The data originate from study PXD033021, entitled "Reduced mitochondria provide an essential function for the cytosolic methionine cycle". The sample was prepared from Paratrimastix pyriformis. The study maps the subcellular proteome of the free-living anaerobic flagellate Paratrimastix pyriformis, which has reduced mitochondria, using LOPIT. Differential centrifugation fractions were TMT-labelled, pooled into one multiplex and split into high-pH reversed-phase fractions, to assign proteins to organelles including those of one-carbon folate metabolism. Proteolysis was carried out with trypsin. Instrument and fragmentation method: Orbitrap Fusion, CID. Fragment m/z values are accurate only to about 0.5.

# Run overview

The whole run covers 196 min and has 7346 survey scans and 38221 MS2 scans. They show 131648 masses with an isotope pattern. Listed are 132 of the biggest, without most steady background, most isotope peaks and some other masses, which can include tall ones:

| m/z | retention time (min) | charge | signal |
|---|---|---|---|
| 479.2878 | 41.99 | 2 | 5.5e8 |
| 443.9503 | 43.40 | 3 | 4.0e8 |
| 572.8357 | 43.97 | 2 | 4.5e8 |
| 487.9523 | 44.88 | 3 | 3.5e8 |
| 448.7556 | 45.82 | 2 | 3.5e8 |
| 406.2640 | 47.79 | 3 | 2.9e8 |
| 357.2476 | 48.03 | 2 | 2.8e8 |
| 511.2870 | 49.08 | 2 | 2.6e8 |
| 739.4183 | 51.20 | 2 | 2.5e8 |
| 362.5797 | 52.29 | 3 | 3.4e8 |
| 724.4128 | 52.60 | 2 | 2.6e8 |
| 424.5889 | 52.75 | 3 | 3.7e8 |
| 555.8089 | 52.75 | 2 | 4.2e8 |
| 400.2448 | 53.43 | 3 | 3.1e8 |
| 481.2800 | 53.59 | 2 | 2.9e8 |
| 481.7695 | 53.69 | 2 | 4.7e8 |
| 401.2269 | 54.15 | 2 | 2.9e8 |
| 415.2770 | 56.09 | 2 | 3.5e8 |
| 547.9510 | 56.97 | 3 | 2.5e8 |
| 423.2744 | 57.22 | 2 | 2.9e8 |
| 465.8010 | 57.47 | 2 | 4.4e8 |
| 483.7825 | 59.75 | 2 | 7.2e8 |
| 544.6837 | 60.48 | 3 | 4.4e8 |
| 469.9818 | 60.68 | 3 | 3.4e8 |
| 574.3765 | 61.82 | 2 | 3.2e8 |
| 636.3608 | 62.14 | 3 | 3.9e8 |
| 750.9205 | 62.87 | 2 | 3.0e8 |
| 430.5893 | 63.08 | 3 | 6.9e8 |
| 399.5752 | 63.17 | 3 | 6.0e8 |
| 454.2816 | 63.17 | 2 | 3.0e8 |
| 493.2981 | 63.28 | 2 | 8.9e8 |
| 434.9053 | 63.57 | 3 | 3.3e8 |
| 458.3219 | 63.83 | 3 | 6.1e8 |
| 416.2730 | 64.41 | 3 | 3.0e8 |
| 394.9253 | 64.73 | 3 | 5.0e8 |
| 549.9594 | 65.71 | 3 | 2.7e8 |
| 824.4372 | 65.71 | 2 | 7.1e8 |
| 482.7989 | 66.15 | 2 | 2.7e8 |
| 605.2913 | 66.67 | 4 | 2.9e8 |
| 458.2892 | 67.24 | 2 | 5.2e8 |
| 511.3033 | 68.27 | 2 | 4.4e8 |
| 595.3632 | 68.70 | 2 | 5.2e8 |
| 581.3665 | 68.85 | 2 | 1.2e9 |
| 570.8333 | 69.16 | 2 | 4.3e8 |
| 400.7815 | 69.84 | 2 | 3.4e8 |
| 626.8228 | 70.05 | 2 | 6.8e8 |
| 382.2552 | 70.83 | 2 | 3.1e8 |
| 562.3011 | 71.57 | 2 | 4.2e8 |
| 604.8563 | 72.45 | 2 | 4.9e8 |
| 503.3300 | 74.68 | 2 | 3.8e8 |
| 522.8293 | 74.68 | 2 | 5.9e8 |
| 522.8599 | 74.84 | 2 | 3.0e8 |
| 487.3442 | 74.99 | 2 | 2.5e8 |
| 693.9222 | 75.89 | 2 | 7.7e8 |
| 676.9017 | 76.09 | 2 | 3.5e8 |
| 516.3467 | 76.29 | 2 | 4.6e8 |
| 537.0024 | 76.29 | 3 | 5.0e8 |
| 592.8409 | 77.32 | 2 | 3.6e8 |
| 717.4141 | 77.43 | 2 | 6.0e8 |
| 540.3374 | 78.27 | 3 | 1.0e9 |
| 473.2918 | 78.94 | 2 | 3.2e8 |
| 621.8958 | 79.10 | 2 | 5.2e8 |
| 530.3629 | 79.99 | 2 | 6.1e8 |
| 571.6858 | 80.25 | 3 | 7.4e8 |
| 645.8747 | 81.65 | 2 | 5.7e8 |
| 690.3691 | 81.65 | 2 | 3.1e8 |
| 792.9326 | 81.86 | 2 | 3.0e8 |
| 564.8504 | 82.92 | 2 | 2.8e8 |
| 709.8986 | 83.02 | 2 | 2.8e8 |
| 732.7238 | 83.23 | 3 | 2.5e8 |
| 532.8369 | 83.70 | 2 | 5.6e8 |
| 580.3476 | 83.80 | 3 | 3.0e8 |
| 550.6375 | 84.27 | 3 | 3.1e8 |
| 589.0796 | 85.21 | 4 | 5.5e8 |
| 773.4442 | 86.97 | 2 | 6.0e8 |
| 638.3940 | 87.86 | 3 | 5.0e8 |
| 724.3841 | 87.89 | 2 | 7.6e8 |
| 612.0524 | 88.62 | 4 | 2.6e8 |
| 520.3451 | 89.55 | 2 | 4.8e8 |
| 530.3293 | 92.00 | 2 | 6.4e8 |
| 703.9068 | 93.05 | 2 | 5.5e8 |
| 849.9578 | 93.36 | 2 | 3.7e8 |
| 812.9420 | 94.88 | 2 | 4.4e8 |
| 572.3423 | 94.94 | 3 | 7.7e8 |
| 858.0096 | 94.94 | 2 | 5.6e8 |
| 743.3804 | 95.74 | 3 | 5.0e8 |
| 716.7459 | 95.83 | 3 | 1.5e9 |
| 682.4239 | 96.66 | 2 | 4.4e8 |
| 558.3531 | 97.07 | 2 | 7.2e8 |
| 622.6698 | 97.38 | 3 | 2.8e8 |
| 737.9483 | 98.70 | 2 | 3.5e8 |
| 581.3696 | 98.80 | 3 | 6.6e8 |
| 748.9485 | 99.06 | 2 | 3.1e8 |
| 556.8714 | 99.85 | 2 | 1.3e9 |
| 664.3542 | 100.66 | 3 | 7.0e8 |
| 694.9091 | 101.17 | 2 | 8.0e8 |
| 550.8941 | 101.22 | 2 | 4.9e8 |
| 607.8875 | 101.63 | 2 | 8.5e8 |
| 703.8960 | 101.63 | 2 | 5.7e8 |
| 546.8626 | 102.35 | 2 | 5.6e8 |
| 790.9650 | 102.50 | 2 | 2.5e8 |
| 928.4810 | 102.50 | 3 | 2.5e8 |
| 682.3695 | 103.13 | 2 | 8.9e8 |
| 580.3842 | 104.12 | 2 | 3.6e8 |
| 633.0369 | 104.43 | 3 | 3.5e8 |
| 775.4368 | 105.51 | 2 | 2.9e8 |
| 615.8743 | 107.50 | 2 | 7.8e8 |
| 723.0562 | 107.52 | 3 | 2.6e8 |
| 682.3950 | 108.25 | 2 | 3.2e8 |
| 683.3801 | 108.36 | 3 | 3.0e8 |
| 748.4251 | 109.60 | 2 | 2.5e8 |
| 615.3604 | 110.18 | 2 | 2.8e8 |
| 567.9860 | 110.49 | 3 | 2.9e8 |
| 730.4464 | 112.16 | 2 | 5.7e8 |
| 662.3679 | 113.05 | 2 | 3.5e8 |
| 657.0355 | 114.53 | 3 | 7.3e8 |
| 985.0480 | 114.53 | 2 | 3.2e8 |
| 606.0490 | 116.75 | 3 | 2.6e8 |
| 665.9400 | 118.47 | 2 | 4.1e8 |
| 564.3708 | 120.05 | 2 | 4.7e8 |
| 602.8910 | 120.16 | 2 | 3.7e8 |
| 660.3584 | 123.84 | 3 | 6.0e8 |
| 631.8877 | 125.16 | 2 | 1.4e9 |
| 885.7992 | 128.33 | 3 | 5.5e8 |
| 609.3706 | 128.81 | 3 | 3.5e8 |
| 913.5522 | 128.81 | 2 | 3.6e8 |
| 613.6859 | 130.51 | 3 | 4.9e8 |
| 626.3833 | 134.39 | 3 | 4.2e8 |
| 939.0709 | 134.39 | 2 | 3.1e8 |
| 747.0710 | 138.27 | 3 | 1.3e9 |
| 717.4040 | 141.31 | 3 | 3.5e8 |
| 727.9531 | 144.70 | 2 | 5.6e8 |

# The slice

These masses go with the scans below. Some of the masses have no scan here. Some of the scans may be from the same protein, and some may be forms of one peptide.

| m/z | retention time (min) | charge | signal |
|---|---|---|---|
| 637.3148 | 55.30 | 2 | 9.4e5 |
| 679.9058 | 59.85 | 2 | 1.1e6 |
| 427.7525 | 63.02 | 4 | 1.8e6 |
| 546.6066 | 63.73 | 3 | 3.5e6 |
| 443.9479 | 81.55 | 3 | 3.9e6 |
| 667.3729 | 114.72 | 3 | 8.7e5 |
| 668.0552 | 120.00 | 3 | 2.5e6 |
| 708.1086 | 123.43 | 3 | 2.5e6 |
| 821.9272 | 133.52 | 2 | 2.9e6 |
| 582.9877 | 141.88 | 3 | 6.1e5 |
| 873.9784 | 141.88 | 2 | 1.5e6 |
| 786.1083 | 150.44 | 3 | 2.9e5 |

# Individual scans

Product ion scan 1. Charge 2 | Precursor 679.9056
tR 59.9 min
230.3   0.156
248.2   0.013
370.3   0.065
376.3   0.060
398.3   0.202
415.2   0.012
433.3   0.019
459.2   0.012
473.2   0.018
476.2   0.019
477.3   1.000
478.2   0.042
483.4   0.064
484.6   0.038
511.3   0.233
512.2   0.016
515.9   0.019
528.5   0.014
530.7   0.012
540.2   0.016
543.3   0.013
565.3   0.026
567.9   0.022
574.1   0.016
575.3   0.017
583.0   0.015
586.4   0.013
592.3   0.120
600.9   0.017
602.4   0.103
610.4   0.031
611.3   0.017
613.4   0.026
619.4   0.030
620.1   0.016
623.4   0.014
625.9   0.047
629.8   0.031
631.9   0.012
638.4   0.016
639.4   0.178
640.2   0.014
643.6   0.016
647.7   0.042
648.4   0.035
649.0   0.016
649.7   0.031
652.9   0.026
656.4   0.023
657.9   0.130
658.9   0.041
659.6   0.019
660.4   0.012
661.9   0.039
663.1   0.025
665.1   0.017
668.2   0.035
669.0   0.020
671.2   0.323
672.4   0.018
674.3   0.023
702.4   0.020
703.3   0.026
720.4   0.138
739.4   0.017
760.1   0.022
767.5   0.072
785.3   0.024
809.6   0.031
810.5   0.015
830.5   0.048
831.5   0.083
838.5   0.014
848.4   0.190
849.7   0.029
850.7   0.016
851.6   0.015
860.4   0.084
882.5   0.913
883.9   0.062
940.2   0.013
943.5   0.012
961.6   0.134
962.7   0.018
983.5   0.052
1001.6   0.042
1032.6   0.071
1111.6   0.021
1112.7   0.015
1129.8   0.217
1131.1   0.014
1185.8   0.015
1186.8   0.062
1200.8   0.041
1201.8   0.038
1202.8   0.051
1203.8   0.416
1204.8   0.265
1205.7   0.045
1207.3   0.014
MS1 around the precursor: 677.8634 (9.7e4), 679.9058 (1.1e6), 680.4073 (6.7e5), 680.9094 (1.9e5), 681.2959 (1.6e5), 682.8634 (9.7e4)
Interpreted peaks: a2 at 370.3, y1 at 376.3, b2 at 398.3, y2 at 477.3, y2 iso1 at 478.2, a3 at 483.4, b3 at 511.3, b3 iso1 at 512.2, y3 at 592.3, b4 at 639.4, b4 iso1 at 640.2, precursor-H2O 2+ at 671.2, y4-H2O at 702.4, y4 at 720.4, b5 at 767.5, y5-H2O at 830.5, y5-NH3 at 831.5, y5 at 848.4, b6 at 882.5, y6 at 961.6, y6 iso1 at 962.7, b7 at 983.5, y7 at 1032.6
Suggested sequence: [TMT6plex]-PALQQDTK[TMT6plex]
Assignment confidence: 99%
Protein: Eukaryotic translation initiation factor 2 subunit beta (PAPYR_1563, A0ABQ8URW9)

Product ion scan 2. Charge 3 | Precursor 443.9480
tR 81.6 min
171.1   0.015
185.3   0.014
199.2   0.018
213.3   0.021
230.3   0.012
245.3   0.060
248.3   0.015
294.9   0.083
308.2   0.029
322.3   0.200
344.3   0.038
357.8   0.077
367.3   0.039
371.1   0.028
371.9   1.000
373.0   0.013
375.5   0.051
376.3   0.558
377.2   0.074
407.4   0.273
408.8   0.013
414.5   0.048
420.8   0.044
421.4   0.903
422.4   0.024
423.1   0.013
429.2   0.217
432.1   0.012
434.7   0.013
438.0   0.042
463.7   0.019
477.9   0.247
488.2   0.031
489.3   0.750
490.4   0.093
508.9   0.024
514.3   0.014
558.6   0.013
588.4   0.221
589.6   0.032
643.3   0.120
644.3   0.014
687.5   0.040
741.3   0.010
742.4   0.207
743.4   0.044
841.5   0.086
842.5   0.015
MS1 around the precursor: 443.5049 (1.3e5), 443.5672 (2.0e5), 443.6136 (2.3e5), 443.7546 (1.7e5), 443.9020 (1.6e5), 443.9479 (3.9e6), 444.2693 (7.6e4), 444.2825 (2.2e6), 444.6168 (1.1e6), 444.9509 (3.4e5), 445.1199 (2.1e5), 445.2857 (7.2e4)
Interpreted peaks: y2 2+ at 245.3, y3 2+ at 294.9, b3 2+ at 322.3, y4 2+ at 344.3, b1 at 367.3, b4 2+ at 371.9, y1 at 376.3, y1 iso1 at 377.2, b5 2+ at 421.4, precursor-H2O 3+ at 438.0, b6 2+ at 477.9, y2 at 489.3, y2 iso1 at 490.4, y3 at 588.4, y3 iso1 at 589.6, b3 at 643.3, b3 iso1 at 644.3, y4 at 687.5, b4 at 742.4, b4 iso1 at 743.4, b5 at 841.5, b5 iso1 at 842.5
Suggested sequence: [TMT6plex]-HFEVVLK[TMT6plex]
Assignment confidence: 99%
Protein: Eukaryotic translation initiation factor 2 subunit beta (PAPYR_1563, A0ABQ8URW9)

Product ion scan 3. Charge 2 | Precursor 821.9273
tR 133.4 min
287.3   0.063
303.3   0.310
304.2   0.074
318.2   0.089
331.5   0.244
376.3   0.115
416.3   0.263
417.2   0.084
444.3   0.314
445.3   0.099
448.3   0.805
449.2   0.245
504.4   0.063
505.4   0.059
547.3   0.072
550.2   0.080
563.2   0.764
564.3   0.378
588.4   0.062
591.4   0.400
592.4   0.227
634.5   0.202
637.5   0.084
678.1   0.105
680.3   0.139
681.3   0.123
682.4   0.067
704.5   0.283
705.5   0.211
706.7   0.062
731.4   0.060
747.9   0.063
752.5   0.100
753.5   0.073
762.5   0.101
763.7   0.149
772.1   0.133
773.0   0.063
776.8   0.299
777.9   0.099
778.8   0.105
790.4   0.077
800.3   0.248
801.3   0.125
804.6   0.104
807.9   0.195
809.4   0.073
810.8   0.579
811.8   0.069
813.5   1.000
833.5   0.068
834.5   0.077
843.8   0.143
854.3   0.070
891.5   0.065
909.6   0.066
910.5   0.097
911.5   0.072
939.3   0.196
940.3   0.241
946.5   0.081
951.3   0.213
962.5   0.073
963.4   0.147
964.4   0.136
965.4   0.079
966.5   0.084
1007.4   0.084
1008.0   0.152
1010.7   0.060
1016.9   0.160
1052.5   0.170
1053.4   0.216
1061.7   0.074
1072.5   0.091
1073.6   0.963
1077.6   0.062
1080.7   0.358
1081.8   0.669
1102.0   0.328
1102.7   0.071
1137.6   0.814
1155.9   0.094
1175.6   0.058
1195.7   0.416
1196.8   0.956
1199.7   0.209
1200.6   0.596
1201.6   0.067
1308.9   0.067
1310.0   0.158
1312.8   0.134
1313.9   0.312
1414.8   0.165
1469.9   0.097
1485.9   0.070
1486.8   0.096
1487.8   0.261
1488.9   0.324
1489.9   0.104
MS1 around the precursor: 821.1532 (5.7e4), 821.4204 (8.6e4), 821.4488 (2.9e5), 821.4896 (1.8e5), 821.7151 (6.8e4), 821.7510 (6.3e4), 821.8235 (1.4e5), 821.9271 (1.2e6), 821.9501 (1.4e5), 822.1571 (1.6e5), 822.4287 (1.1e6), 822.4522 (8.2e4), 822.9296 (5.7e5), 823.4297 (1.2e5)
Interpreted peaks: a1 at 303.3, y2-NH3 at 318.2, a2 at 416.3, b2 at 444.3, b2 iso1 at 445.3, y3 at 448.3, y3 iso1 at 449.2, y4 at 563.2, y4 iso1 at 564.3, b3 at 591.4, b4 at 704.5, a5 at 790.4, y7 at 939.3, y8 at 1052.5, b7 at 1080.7, b8 at 1195.7, y9 at 1199.7
Suggested sequence: [TMT6plex]-TIFINFDDIC[Carbamidomethyl]R
Assignment confidence: 99%
Protein: Eukaryotic translation initiation factor 2 subunit beta (PAPYR_1563, A0ABQ8URW9)

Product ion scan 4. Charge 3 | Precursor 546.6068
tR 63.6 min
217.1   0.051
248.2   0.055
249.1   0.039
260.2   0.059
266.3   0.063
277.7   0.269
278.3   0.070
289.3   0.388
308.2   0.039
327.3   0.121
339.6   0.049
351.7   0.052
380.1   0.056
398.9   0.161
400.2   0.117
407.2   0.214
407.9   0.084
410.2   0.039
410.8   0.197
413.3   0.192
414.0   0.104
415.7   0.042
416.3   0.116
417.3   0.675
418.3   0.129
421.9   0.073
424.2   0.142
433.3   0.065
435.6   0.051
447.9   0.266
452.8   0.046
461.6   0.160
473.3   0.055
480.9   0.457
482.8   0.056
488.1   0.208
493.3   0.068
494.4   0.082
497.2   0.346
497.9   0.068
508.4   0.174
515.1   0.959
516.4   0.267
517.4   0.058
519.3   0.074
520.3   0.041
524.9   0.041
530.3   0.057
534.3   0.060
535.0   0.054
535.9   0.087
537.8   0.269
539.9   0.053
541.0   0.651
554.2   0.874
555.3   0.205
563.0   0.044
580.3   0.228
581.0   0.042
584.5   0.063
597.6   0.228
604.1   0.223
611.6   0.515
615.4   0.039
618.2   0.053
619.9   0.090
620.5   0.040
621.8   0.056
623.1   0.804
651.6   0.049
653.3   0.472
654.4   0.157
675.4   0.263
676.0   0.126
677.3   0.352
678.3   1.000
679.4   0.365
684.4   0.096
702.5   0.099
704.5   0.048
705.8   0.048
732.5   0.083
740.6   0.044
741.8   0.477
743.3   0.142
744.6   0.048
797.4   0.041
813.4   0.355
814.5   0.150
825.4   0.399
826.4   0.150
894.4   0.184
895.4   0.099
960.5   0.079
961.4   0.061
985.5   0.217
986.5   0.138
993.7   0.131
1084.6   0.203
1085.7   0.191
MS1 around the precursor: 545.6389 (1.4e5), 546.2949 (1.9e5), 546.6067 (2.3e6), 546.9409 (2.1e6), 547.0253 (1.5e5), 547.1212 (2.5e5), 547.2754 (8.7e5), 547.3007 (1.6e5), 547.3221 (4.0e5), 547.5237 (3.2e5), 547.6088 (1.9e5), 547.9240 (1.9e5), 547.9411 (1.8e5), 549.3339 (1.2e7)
Interpreted peaks: y5 2+ at 277.7, y3 at 289.3, y6 2+ at 327.3, y4-NH3 at 400.2, y7 2+ at 407.2, b2 at 416.3, y4 at 417.3, y4 iso1 at 418.3, y8 2+ at 480.9, b6 2+ at 493.3, b3-H2O at 497.2, b3 at 515.1, precursor-H2O 3+ at 541.0, y5 at 554.2, y5 iso1 at 555.3, b8 2+ at 611.6, y6 at 653.3, y6 iso1 at 654.4, b9 2+ at 675.4, b4 at 678.3, b4 iso1 at 679.4, b11 2+ at 732.5, y7 at 813.4, y7 iso1 at 814.5, b5 at 825.4, b5 iso1 at 826.4, y8 at 960.5, y8 iso1 at 961.4, b6 at 985.5, b6 iso1 at 986.5, b7 at 1084.6
Suggested sequence: [TMT6plex]-GEVYFC[Carbamidomethyl]VHQGGR
Assignment confidence: 99%
Protein: ADP-ribosylation/crystallin J1 (PAPYR_6986, A0ABQ8UE06)

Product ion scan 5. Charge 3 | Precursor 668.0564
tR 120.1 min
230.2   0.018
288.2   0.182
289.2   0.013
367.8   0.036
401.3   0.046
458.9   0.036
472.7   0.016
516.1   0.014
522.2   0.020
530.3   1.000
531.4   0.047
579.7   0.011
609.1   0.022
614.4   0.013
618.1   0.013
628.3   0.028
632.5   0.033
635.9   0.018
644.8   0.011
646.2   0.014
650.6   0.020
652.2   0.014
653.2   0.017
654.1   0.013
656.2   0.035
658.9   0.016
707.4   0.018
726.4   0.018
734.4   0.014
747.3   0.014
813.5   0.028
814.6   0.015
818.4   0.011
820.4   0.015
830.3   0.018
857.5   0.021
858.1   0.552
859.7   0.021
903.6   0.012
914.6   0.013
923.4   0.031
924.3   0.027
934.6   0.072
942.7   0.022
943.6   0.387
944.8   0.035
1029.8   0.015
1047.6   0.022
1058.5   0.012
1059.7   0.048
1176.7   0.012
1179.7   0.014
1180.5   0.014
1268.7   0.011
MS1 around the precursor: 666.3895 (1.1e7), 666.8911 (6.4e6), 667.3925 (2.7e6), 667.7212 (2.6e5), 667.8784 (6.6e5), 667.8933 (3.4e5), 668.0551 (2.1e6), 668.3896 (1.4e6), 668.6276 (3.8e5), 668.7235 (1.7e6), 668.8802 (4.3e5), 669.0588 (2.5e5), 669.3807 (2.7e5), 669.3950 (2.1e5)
Interpreted peaks: y2 at 288.2, b2 2+ at 367.8, b11 2+ at 858.1, y8 at 943.6, b4 at 944.8, b5 at 1059.7
Suggested sequence: [TMT6plex]-FK[TMT6plex]PIDPVTGWDLR
Assignment confidence: 99%
Protein: ADP-ribosylation/crystallin J1 (PAPYR_6986, A0ABQ8UE06)

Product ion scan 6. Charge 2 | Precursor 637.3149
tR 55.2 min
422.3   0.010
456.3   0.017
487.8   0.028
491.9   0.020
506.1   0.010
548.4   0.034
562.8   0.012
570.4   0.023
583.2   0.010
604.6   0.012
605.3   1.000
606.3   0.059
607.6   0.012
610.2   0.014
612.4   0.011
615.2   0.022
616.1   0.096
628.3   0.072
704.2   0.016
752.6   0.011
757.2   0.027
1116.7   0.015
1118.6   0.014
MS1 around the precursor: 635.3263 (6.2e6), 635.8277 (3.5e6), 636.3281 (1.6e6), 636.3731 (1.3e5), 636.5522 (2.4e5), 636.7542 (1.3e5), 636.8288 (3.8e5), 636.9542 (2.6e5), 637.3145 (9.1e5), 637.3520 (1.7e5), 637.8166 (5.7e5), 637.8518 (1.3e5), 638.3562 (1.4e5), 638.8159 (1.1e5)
Interpreted peaks: precursor-H2O 2+ at 628.3
Suggested sequence: [TMT6plex]-M[Oxidation]YQLTC[Carbamidomethyl]GR
Assignment confidence: 60%
Close rivals: anything else 40%
Protein: Eukaryotic translation initiation factor 2 subunit beta (PAPYR_1563, A0ABQ8URW9), if the peptide is right

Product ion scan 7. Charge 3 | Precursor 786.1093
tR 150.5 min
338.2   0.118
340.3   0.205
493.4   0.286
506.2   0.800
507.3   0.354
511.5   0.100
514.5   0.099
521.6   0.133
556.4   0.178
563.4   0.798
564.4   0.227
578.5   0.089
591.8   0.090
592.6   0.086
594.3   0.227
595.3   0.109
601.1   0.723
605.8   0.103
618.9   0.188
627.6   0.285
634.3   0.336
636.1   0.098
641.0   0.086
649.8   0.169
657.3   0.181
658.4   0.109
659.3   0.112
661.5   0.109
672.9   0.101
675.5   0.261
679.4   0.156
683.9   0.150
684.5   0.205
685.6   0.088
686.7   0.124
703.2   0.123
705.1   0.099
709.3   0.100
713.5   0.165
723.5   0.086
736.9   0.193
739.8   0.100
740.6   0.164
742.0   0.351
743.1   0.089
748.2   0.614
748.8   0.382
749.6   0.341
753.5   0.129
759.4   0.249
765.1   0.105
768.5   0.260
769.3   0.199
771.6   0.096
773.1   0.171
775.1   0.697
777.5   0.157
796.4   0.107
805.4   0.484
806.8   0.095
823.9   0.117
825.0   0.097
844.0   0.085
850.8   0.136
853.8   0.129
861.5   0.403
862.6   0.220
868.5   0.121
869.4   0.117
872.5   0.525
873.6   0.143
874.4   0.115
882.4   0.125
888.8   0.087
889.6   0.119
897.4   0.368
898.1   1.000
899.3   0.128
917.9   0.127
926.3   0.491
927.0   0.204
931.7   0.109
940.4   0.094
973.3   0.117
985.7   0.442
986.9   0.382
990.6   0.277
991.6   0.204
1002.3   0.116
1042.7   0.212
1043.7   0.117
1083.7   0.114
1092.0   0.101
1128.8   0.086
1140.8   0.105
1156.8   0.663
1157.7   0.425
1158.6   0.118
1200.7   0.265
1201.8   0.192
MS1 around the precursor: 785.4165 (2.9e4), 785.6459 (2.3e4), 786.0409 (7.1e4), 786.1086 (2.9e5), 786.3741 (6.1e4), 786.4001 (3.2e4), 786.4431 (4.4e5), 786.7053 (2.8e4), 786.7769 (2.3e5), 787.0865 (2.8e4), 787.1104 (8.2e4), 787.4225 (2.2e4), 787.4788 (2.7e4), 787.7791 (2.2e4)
Interpreted peaks: y2 at 338.2, y4 at 506.2, y4 iso1 at 507.3, y5 at 563.4, y5 iso1 at 564.4, y11 2+ at 601.1, b10 2+ at 627.6, y6 at 634.3, y13 2+ at 686.7, b12 2+ at 748.8, b5 at 759.4, b13 2+ at 805.4, y8 at 861.5, y8 iso1 at 862.6, b6 at 872.5, b6 iso1 at 873.6, b15 2+ at 897.4, b16 2+ at 926.3, b7 at 985.7, y9 at 990.6, y9 iso1 at 991.6, b8 at 1042.7, b8 iso1 at 1043.7, b9 at 1156.8, b9 iso1 at 1157.7, y11 at 1200.7, y11 iso1 at 1201.8
Suggested sequence: [TMT6plex]-LTDLSLIGNPIEINAGPAYR
Assignment confidence: 99%
Protein: Dynein axonemal light chain 1 (PAPYR_10547, A0ABQ8U8J6)

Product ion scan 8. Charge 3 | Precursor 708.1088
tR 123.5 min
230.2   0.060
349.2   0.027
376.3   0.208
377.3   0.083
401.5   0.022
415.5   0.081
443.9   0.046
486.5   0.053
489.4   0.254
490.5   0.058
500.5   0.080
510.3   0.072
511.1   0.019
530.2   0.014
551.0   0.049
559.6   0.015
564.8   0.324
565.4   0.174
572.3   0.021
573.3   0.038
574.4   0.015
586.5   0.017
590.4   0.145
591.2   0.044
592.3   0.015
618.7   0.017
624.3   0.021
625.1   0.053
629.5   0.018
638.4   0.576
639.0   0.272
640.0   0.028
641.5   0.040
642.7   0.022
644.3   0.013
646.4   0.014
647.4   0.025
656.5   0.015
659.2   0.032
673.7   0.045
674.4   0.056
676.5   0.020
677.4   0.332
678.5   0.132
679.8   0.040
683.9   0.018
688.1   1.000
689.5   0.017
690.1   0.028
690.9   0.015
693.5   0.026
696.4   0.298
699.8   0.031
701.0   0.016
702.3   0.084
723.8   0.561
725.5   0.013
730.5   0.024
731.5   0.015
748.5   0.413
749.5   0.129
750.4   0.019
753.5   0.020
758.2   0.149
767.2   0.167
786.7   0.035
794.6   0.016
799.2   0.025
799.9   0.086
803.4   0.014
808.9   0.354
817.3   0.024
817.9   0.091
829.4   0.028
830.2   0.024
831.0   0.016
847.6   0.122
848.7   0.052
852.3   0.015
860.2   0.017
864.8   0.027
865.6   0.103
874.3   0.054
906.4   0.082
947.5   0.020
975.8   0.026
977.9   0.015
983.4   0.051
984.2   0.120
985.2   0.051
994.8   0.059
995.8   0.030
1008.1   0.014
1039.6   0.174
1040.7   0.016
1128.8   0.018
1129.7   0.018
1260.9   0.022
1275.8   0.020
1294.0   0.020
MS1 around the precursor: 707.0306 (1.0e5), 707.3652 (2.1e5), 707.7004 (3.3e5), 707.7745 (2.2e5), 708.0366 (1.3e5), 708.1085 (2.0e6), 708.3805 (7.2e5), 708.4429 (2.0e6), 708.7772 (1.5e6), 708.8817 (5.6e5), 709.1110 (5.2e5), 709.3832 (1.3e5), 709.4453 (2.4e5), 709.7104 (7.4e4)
Interpreted peaks: y1 at 376.3, b3 2+ or y6-H2O 2+ at 415.5, b4 2+ at 443.9, y2 at 489.4, y2 iso1 at 490.5, b5 2+ at 500.5, b6 2+ at 564.8, y3 at 590.4, y3 iso1 at 591.2, b7 2+ at 638.4, y10 2+ at 647.4, y4 at 677.4, y4 iso1 at 678.5, b8 2+ at 688.1, precursor-H2O 3+ at 702.3, b9 2+ at 723.8, y5-H2O at 730.5, y5-H2O iso1 at 731.5, y5 at 748.5, y5 iso1 at 749.5, b10-H2O 2+ at 758.2, b10 2+ at 767.2, b11 2+ at 817.9, y6 at 847.6, y6 iso1 at 848.7, b12 2+ at 874.3, y7 at 994.8, y7 iso1 at 995.8, b7 at 1275.8
Suggested sequence: [TMT6plex]-K[TMT6plex]IEGLEFVASTLK[TMT6plex]
Assignment confidence: 99%
Protein: Dynein axonemal light chain 1 (PAPYR_10547, A0ABQ8U8J6)

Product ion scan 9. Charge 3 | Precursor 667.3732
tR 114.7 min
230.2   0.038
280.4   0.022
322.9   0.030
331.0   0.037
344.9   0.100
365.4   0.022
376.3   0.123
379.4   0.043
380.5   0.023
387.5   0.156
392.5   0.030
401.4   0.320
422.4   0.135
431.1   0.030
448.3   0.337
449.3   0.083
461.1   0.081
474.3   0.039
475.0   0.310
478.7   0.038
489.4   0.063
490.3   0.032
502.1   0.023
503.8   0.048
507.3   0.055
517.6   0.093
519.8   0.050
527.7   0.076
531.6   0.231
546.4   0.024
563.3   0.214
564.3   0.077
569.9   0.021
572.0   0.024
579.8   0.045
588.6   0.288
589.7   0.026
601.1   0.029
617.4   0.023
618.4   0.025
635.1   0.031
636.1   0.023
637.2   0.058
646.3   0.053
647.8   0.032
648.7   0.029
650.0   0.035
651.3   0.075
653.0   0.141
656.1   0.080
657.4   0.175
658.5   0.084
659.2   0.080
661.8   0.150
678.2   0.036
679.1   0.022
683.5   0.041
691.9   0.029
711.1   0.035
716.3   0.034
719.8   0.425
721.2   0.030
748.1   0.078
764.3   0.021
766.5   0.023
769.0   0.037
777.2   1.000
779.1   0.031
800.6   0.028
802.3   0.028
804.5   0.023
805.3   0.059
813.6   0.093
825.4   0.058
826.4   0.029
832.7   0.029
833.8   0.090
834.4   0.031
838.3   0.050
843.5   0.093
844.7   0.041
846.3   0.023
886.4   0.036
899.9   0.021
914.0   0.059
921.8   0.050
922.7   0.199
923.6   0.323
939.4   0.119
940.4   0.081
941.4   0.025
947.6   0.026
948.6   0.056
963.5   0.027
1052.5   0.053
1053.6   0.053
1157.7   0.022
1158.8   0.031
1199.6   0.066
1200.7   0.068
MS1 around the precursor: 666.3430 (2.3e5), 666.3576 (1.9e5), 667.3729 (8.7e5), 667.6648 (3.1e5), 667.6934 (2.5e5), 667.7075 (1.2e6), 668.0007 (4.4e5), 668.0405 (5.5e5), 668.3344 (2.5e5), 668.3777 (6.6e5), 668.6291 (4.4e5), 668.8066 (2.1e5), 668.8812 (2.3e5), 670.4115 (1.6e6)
Against scan 3, this peptide measures about 357.26 Da heavier. Recurring here: that scan's y3, y4, y7, y8 and y9. Moved by the same mass: that scan's b3 to 948.6 (b4 here).
Interpreted peaks: b2 2+ at 344.9, b3 2+ at 401.4, y3 at 448.3, y3 iso1 at 449.3, y7-H2O 2+ at 461.1, b4 2+ at 475.0, b5 2+ at 531.6, y4 at 563.3, y4 iso1 at 564.3, b6 2+ at 588.6, b7-H2O 2+ at 653.0, b8 2+ at 719.8, b9 2+ at 777.2, y6 at 825.4, y6 iso1 at 826.4, b10 2+ at 833.8, y7 at 939.4, y7 iso1 at 940.4, b4 at 948.6, y8 at 1052.5, y9 at 1199.6
Suggested sequence: [TMT6plex]-K[TMT6plex]TIFINFDDIC[Carbamidomethyl]R
Assignment confidence: 99%
Protein: Eukaryotic translation initiation factor 2 subunit beta (PAPYR_1563, A0ABQ8URW9)

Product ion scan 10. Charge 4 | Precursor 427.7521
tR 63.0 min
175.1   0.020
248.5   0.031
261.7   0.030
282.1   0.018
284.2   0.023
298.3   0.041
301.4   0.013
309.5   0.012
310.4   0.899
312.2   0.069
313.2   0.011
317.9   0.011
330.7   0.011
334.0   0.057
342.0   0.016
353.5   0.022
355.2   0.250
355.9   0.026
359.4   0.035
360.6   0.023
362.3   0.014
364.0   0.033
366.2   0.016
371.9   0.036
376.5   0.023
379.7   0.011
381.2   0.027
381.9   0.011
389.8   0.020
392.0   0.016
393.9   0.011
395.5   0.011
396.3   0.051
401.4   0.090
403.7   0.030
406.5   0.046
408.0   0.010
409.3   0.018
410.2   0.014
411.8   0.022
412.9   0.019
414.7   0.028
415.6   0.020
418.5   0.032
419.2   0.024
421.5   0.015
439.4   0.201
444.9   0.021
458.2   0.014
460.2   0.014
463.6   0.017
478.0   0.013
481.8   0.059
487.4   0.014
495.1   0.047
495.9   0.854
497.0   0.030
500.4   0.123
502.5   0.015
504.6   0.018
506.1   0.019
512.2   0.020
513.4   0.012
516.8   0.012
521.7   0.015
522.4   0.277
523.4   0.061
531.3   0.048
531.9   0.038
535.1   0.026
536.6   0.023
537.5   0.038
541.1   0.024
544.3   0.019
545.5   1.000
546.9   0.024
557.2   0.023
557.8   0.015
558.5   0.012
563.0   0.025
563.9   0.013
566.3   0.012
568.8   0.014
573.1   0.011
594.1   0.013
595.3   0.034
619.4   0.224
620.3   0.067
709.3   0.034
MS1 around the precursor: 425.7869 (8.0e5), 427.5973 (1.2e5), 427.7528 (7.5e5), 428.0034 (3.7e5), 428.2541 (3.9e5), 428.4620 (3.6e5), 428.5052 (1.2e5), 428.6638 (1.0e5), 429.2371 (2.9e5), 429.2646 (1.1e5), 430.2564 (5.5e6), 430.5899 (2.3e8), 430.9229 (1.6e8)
Interpreted peaks: y5 2+ at 310.4, y2 at 312.2, b4 2+ at 355.2, b1 at 359.4, b6 2+ at 439.4, b7 2+ at 495.9, y9 2+ at 500.4, y4 at 522.4, y4 iso1 at 523.4, b8 2+ at 545.5, b3 at 595.3, y5 at 619.4, y5 iso1 at 620.3, b4 at 709.3
Suggested sequence: [TMT6plex]-EVHNPALVPPIHR
Assignment confidence: 99%
Protein: Inorganic polyphosphate/ATP-NAD kinase (PAPYR_2238, A0ABQ8UPW6)

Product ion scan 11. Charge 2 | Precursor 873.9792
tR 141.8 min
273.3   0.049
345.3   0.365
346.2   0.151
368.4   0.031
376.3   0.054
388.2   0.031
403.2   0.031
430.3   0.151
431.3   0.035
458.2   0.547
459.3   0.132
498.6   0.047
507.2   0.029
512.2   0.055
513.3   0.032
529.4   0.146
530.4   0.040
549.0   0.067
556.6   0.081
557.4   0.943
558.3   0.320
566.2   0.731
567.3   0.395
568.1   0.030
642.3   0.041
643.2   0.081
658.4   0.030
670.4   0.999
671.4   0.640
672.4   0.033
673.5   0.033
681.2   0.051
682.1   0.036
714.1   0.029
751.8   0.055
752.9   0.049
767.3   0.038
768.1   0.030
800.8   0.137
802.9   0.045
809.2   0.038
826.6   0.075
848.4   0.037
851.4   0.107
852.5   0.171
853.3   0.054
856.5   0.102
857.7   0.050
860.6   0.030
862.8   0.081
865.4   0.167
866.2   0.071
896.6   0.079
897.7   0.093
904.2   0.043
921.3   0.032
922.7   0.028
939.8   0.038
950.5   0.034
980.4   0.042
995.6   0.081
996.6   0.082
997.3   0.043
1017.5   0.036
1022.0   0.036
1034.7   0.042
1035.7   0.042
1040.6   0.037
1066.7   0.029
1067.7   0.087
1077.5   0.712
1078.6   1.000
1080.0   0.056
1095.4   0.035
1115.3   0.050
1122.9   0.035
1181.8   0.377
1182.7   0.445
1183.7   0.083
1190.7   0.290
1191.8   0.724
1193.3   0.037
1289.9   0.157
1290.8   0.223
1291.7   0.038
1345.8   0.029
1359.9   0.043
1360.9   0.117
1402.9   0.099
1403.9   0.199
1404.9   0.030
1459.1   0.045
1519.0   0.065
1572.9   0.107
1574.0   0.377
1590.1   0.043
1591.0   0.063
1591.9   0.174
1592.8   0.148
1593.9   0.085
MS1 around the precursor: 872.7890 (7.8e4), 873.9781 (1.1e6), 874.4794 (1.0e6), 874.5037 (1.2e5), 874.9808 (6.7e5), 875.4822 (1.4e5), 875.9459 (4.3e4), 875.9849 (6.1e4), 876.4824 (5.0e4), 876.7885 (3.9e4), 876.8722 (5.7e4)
Interpreted peaks: b1 at 345.3, y3 at 403.2, a2 at 430.3, b2 at 458.2, b2 iso1 at 459.3, a3 at 529.4, b3 at 557.4, b3 iso1 at 558.3, y4 at 566.2, a4 at 642.3, b4 at 670.4, y5 at 681.2, y7 at 851.4, b6 at 896.6, y8 at 980.4, b7 at 995.6, b8 at 1066.7, y9 at 1077.5, b9 at 1181.8, y10 at 1190.7, y11 at 1289.9, y12 at 1402.9, b12 at 1572.9
Suggested sequence: [TMT6plex]-DLVLPEVADYIDR
Assignment confidence: 99%
Protein: Inorganic polyphosphate/ATP-NAD kinase (PAPYR_2238, A0ABQ8UPW6)

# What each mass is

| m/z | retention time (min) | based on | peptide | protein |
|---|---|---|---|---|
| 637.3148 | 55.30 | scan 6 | [TMT6plex]-M[Oxidation]YQLTC[Carbamidomethyl]GR (uncertain) | Eukaryotic translation initiation factor 2 subunit beta (A0ABQ8URW9), if the peptide is right |
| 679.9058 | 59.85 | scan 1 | [TMT6plex]-PALQQDTK[TMT6plex] | Eukaryotic translation initiation factor 2 subunit beta (A0ABQ8URW9) |
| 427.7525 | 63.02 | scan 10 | [TMT6plex]-EVHNPALVPPIHR | Inorganic polyphosphate/ATP-NAD kinase (A0ABQ8UPW6) |
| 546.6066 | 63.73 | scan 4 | [TMT6plex]-GEVYFC[Carbamidomethyl]VHQGGR | ADP-ribosylation/crystallin J1 (A0ABQ8UE06) |
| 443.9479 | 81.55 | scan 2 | [TMT6plex]-HFEVVLK[TMT6plex] | Eukaryotic translation initiation factor 2 subunit beta (A0ABQ8URW9) |
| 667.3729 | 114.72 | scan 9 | [TMT6plex]-K[TMT6plex]TIFINFDDIC[Carbamidomethyl]R | Eukaryotic translation initiation factor 2 subunit beta (A0ABQ8URW9) |
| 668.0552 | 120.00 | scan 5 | [TMT6plex]-FK[TMT6plex]PIDPVTGWDLR | ADP-ribosylation/crystallin J1 (A0ABQ8UE06) |
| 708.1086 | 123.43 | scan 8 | [TMT6plex]-K[TMT6plex]IEGLEFVASTLK[TMT6plex] | Dynein axonemal light chain 1 (A0ABQ8U8J6) |
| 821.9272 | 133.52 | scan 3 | [TMT6plex]-TIFINFDDIC[Carbamidomethyl]R | Eukaryotic translation initiation factor 2 subunit beta (A0ABQ8URW9) |
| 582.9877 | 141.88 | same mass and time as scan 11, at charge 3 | [TMT6plex]-DLVLPEVADYIDR | Inorganic polyphosphate/ATP-NAD kinase (A0ABQ8UPW6) |
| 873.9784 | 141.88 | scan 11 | [TMT6plex]-DLVLPEVADYIDR | Inorganic polyphosphate/ATP-NAD kinase (A0ABQ8UPW6) |
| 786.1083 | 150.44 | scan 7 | [TMT6plex]-LTDLSLIGNPIEINAGPAYR | Dynein axonemal light chain 1 (A0ABQ8U8J6) |

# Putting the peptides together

- Scans 1, 2, 3 and 9: 4 peptides of Eukaryotic translation initiation factor 2 subunit beta (PAPYR_1563, A0ABQ8URW9). These scans cover residues 87-94, 108-119 and 158-164 of its 224 residues. Scan 6 may belong here too.
- Scans 4 and 5: 2 peptides of ADP-ribosylation/crystallin J1 (PAPYR_6986, A0ABQ8UE06). These scans cover residues 208-220 and 334-345 of its 627 residues.
- Scans 7 and 8: 2 peptides of Dynein axonemal light chain 1 (PAPYR_10547, A0ABQ8U8J6). These scans cover residues 81-93 and 139-158 of its 211 residues.
- Scans 10 and 11: 2 peptides of Inorganic polyphosphate/ATP-NAD kinase (PAPYR_2238, A0ABQ8UPW6). These scans cover residues 89-101 and 401-413 of its 683 residues.